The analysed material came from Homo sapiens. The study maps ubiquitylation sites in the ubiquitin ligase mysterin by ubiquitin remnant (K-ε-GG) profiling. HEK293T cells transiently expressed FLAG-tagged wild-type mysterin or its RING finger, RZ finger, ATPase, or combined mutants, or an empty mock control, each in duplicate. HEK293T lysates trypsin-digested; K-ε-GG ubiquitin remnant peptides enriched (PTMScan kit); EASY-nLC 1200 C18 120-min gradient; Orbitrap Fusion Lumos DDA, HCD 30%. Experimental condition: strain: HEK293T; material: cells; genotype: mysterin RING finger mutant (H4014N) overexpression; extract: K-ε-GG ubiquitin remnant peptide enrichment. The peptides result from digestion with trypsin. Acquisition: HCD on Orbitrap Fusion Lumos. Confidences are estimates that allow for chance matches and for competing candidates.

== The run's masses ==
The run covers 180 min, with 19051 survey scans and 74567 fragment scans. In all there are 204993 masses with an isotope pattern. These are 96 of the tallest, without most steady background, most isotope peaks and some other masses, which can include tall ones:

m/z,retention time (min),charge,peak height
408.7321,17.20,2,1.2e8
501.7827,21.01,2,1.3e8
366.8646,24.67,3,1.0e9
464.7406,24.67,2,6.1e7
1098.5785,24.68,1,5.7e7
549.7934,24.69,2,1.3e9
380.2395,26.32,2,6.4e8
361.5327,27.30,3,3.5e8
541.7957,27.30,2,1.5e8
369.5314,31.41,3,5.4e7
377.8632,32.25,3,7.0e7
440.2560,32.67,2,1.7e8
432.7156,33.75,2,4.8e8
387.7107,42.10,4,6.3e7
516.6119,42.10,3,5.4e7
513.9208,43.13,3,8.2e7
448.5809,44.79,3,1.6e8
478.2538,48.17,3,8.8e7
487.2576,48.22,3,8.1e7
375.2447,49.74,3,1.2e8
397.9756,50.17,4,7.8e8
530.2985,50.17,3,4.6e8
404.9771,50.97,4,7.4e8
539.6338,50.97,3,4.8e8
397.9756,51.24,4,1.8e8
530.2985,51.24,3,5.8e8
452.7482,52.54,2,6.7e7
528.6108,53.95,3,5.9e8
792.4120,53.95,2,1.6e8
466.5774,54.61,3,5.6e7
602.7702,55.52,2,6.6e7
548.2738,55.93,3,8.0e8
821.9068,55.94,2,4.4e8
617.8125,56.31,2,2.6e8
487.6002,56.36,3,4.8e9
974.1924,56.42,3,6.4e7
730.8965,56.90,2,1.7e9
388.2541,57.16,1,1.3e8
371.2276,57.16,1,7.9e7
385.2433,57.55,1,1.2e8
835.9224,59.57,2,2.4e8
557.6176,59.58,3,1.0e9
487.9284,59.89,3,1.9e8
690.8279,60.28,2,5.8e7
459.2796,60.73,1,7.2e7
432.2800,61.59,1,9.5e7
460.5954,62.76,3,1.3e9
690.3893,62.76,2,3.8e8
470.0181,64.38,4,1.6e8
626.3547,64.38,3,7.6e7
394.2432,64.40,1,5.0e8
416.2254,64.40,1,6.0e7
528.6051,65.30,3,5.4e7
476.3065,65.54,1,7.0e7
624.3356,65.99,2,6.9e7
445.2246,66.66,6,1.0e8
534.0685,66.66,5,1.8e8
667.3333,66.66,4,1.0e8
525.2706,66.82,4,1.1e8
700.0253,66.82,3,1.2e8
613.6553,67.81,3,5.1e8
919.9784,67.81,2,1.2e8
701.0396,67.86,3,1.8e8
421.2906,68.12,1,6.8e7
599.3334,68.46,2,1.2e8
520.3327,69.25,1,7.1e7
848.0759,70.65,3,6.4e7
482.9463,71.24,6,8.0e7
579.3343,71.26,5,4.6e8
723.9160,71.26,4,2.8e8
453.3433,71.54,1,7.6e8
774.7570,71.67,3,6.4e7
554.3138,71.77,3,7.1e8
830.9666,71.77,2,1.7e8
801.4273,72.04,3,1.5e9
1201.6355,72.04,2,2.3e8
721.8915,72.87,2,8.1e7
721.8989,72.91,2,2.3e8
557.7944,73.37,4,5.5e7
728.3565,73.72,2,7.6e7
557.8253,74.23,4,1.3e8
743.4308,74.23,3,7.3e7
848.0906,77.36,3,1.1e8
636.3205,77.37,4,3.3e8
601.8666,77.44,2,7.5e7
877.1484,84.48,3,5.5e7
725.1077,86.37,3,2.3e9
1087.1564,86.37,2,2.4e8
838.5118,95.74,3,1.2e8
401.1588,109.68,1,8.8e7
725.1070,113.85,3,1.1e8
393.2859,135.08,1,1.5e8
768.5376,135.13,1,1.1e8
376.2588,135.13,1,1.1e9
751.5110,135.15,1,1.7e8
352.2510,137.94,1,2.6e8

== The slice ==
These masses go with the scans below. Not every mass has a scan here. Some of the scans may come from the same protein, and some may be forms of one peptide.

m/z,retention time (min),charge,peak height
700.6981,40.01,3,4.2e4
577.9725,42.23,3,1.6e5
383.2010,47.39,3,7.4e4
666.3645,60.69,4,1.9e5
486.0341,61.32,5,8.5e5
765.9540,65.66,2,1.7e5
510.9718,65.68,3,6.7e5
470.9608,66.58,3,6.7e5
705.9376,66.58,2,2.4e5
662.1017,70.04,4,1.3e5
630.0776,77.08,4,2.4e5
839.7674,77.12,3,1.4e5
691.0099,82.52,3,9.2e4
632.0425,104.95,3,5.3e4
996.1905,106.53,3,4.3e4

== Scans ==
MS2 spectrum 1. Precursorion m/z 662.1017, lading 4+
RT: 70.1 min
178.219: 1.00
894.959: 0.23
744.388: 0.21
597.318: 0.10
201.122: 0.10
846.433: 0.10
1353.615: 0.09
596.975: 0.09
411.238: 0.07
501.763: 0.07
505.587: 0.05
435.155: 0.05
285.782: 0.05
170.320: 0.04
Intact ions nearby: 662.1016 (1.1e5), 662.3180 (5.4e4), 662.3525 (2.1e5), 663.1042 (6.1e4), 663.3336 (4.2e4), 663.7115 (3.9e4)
Plausible peptides:
1. KEIEPFLPPLKPDYC[Carbamidomethyl]VK[GG]QAMK (moderate)
2. KEIEPFLPPLKPDYC[Carbamidomethyl]VKQAMK[GG] (very low)
3. KEIEPFLPPLK[GG]PDYC[Carbamidomethyl]VKQAMK (very low)
The fragments leave the site open.
Explained peaks for the leading candidate:
- 596.975: y14+++
- 597.318: b5
- 744.388: b6
- 846.433: y13++
- 894.959: y14++
- 1353.615: y10

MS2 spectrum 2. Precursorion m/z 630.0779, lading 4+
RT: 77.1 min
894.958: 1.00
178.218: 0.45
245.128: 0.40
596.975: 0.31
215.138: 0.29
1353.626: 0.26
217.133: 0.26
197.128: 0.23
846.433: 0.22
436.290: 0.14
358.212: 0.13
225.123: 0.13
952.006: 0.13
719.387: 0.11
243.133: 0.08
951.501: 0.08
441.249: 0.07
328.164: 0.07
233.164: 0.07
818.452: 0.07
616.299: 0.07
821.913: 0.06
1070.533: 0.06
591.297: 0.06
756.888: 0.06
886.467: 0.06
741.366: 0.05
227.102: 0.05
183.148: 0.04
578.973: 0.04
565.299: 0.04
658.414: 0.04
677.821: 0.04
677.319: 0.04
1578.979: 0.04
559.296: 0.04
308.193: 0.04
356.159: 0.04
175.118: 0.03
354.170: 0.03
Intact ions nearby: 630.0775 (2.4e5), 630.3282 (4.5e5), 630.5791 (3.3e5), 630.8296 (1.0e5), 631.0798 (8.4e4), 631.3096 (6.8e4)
Plausible peptides:
1. EIEPFLPPLKPDYC[Carbamidomethyl]VK[GG]QAMK (moderate)
2. EIEPFLPPLKPDYC[Carbamidomethyl]VKQAMK[GG] (very low)
The fragments leave the site open.
Explained peaks for the leading candidate:
- 215.138: a2
- 217.133: int. PF-CO
- 225.123: b2-H2O
- 227.102: int. EP
- 243.133: b2
- 245.128: int. PF
- 354.170: b3-H2O
- 358.212: int. PFL
- 436.290: int. PPLK
- 596.975: y14+++
- 616.299: b5
- 677.319: y10++
- 677.821: y10++ M+1
- 719.387: y5
- 741.366: y11++
- 818.452: y6
- 846.433: y13++
- 894.958: y14++
- 951.501: y15++
- 952.006: y15++ M+1
- 1353.626: y10

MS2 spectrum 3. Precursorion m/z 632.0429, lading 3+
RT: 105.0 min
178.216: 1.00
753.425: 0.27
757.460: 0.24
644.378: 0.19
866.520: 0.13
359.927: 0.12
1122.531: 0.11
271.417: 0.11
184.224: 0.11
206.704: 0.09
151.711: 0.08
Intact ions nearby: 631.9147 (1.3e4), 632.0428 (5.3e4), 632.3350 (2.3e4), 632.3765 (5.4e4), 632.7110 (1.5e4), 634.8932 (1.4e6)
Plausible peptides:
1. K[GG]GSVPLGLATVLQDLLR (high)
Explained peaks:
- 644.378: y5
- 753.425: b7
- 757.460: y6
- 866.520: b8

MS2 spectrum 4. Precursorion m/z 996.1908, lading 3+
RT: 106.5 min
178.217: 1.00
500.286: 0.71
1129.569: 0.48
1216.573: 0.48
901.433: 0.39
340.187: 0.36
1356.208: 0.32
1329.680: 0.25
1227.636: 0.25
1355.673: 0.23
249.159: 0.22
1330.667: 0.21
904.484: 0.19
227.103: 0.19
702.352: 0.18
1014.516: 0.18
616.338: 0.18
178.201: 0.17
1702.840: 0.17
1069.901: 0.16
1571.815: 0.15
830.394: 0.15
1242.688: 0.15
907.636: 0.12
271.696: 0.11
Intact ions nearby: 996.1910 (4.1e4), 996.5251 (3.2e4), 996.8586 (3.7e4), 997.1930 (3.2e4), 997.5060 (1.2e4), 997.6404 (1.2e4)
Plausible peptides:
1. YLPELLGNTGLLMK[GG]LSDLAQSDPEVR (high)
Explained peaks:
- 227.103: int. PE
- 249.159: a2
- 340.187: int. LPE
- 500.286: y4
- 616.338: b5
- 702.352: y6
- 830.394: y7
- 901.433: y8
- 1014.516: y9
- 1129.569: y10
- 1216.573: y11
- 1242.688: y22++
- 1329.680: y12
- 1571.815: y13
- 1702.840: y14

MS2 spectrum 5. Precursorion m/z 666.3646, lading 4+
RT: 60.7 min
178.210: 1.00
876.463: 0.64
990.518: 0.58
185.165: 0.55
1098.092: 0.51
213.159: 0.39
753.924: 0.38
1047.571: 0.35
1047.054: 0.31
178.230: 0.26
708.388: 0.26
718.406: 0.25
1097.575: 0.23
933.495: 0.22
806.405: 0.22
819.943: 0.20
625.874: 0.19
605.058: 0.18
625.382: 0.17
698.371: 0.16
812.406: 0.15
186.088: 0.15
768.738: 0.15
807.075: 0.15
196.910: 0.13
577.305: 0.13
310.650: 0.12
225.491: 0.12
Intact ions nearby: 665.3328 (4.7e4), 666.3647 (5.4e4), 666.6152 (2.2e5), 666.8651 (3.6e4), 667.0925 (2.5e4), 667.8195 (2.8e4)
Plausible peptides:
1. VLAGQTLDINMAGEPK[GG]PDRPKGLK (low)
2. VLAGQTLDINMAGEPKPDRPK[GG]GLK (very low)
3. VLAGQTLDINMAGEPKPDRPKGLK[GG] (very low)
The fragments leave the site open.
Explained peaks for the leading candidate:
- 185.165: a2
- 186.088: int. GQ
- 213.159: b2
- 625.382: y10++
- 698.371: y18+++
- 718.406: y12++
- 753.924: y13++
- 876.463: y15++
- 990.518: y17++
- 1047.054: y18++
- 1097.575: y19++

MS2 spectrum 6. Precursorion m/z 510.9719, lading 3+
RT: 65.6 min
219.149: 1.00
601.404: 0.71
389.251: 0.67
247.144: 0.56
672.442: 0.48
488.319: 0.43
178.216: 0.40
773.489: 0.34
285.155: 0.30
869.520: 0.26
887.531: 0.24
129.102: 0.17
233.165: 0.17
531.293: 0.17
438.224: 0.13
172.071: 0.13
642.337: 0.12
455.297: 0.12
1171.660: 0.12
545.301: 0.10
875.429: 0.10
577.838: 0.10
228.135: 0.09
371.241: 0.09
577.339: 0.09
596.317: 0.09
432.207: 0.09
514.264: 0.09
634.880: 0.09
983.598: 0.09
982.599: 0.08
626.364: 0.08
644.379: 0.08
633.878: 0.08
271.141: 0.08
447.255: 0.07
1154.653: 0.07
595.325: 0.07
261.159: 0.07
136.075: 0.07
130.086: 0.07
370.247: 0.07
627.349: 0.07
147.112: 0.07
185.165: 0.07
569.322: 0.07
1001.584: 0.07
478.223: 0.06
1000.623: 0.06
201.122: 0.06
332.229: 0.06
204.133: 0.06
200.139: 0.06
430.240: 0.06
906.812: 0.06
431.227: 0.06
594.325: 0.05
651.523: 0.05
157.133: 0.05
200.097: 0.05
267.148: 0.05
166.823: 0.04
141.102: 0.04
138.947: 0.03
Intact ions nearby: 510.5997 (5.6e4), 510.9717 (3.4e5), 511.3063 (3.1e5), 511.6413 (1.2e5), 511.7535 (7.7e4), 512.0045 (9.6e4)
Plausible peptides:
1. VFIGNLNTALVK[GG]K (high)
2. VFIGNLNTAIVK[GG]K (very low)
These differ only by I and L, which have the same mass.
Explained peaks for the leading candidate:
- 129.102: y1-H2O
- 130.086: y1-NH3
- 147.112: y1
- 172.071: int. GN
- 200.139: int. NL-CO
- 219.149: a2
- 228.135: int. NL
- 233.165: int. FI-CO
- 247.144: b2
- 261.159: int. FI
- 285.155: int. IGN
- 332.229: a3
- 371.241: y2-H2O
- 389.251: y2
- 455.297: int. LVK[GG]
- 488.319: y3
- 514.264: b5-NH3
- 531.293: b5
- 577.339: y10-H2O++
- 577.838: y10-H2O++ M+1
- 601.404: y4
- 626.364: b6-H2O
- 627.349: b6-NH3
- 633.878: y11-H2O++
- 644.379: b6
- 672.442: y5
- 773.489: y6
- 869.520: y7-H2O
- 887.531: y7
- 982.599: y8-H2O
- 983.598: y8-NH3
- 1000.623: y8
- 1154.653: y10-NH3

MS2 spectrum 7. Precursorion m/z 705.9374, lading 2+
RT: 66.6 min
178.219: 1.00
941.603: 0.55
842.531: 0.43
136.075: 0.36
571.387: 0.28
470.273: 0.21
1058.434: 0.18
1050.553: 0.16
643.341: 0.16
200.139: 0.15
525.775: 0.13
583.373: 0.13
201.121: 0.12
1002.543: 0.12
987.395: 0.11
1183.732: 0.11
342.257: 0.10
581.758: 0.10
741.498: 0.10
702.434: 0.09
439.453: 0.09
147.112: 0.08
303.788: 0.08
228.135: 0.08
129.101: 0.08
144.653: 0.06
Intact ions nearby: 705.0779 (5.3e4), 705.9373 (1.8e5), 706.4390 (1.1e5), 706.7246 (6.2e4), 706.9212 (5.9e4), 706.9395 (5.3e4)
Plausible peptides:
1. NLK[GG]VTAVPTLLK (very high)
Explained peaks:
- 129.101: y1-H2O
- 147.112: y1
- 200.139: a2
- 228.135: b2
- 470.273: b3
- 571.387: y5
- 583.373: y10-H2O++
- 741.498: y7
- 842.531: y8
- 941.603: y9
- 1183.732: y10

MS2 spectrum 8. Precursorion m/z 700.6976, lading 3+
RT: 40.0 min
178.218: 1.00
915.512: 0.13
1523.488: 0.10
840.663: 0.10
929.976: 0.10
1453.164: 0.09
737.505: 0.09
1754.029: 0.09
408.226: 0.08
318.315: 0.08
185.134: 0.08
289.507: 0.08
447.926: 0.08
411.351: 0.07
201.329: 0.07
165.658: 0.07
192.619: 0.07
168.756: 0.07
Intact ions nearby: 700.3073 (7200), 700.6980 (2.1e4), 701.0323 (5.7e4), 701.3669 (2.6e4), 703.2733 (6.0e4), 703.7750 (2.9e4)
Plausible peptides:
1. LQASNVTNKNDPK[GG]SINSR (low)
Explained peaks:
- 915.512: y7
- 929.976: y16++

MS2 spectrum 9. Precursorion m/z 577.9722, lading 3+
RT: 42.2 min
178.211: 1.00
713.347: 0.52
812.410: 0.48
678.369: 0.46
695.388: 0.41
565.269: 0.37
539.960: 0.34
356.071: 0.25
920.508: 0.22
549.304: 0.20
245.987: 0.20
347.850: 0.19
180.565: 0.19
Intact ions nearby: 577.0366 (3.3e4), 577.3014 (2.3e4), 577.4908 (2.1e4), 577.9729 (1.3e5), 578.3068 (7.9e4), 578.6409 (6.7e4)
Plausible peptides:
1. HVAEQLK[GG]VSQTYSK (high)
Explained peaks:
- 565.269: b5
- 678.369: b6
- 713.347: y6
- 812.410: y7
- 920.508: b7

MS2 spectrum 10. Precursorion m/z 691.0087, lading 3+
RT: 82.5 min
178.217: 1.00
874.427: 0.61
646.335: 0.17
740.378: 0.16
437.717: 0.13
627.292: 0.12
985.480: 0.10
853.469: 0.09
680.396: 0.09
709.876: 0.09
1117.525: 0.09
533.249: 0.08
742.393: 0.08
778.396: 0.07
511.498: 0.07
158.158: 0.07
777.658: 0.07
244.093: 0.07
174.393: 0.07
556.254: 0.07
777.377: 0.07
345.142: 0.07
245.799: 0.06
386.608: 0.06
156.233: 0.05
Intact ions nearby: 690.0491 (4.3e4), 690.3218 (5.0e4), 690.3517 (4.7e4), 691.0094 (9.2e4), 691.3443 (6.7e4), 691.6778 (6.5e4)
Plausible peptides:
1. [Gln->pyro-Glu]-QAMK[GG]AILTDQPMIC[Carbamidomethyl]TPR (very high)
Explained peaks:
- 244.093: int. DQ
- 345.142: int. TDQ
- 437.717: y7++
- 533.249: y4
- 556.254: b4
- 627.292: b5
- 646.335: y5
- 740.378: b6
- 777.377: y6
- 853.469: b7
- 874.427: y7
- 1117.525: y9

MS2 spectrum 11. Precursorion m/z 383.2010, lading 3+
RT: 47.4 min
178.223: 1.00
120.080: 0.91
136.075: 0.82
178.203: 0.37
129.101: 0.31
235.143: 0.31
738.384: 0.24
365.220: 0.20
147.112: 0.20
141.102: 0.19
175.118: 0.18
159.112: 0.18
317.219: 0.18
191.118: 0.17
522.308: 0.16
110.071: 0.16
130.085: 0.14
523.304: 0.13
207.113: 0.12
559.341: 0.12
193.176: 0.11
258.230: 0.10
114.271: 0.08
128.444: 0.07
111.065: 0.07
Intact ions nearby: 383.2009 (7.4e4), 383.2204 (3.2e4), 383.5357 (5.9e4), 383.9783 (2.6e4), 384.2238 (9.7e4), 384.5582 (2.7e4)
Plausible peptides: unidentified

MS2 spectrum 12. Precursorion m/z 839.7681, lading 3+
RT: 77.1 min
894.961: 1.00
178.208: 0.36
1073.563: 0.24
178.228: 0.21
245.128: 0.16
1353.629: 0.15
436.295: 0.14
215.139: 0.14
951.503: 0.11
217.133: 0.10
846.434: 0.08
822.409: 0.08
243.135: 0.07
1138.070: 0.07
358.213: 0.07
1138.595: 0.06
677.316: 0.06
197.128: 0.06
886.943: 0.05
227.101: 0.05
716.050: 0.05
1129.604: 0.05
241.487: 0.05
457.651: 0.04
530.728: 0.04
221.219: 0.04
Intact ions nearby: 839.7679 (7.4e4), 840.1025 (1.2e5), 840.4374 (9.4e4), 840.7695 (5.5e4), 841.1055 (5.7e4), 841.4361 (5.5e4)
Plausible peptides:
1. EIEPFLPPLKPDYC[Carbamidomethyl]VK[GG]QAMK (moderate)
2. EIEPFLPPLKPDYC[Carbamidomethyl]VKQAMK[GG] (very low)
The fragments leave the site open.
Explained peaks for the leading candidate:
- 215.139: a2
- 217.133: int. PF-CO
- 227.101: int. EP
- 243.135: b2
- 245.128: int. PF
- 358.213: int. PFL
- 436.295: int. PPLK
- 677.316: y10++
- 846.434: y13++
- 894.961: y14++
- 951.503: y15++
- 1073.563: y17++
- 1353.629: y10

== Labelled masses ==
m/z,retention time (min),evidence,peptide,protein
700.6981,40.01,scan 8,LQASNVTNKNDPK[GG]SINSR (uncertain),"RALY, if the peptide is right"
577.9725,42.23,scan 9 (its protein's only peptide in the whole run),HVAEQLK[GG]VSQTYSK,ADCY9 (rests on one peptide)
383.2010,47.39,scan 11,unlabelled,-
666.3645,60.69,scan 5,VLAGQTLDINMAGEPK[GG]PDRPKGLK (site uncertain),RALY
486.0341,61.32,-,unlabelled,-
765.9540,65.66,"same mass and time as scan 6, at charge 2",VFIGNLNTALVK[GG]K,RALY (or a close relative)
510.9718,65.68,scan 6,VFIGNLNTALVK[GG]K,RALY (or a close relative)
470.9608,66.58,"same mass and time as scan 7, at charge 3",NLK[GG]VTAVPTLLK,TXNDC17
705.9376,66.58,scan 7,NLK[GG]VTAVPTLLK,TXNDC17
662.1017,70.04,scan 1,KEIEPFLPPLKPDYC[Carbamidomethyl]VK[GG]QAMK (site uncertain),RDH10
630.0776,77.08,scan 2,EIEPFLPPLKPDYC[Carbamidomethyl]VK[GG]QAMK (site uncertain),RDH10
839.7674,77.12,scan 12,EIEPFLPPLKPDYC[Carbamidomethyl]VK[GG]QAMK (site uncertain),RDH10
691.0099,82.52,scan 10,[Gln->pyro-Glu]-QAMK[GG]AILTDQPMIC[Carbamidomethyl]TPR,RDH10
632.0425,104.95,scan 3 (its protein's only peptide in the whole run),K[GG]GSVPLGLATVLQDLLR,CHMP7 (rests on one peptide)
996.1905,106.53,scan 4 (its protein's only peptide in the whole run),YLPELLGNTGLLMK[GG]LSDLAQSDPEVR,HEATR6 (rests on one peptide)

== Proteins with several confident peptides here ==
- Scans 1, 2, 10 and 12: 3 peptides of Retinol dehydrogenase 10 (RDH10, Q8IZV5). These scans cover residues 258-291 of its 341 residues.
- Scans 5 and 6: 2 peptides of RNA-binding protein Raly (RALY, Q9UKM9). These scans cover residues 23-35 and 79-102 of its 306 residues. 1 of the peptides could also come from a close relative. Scan 8 may belong here too.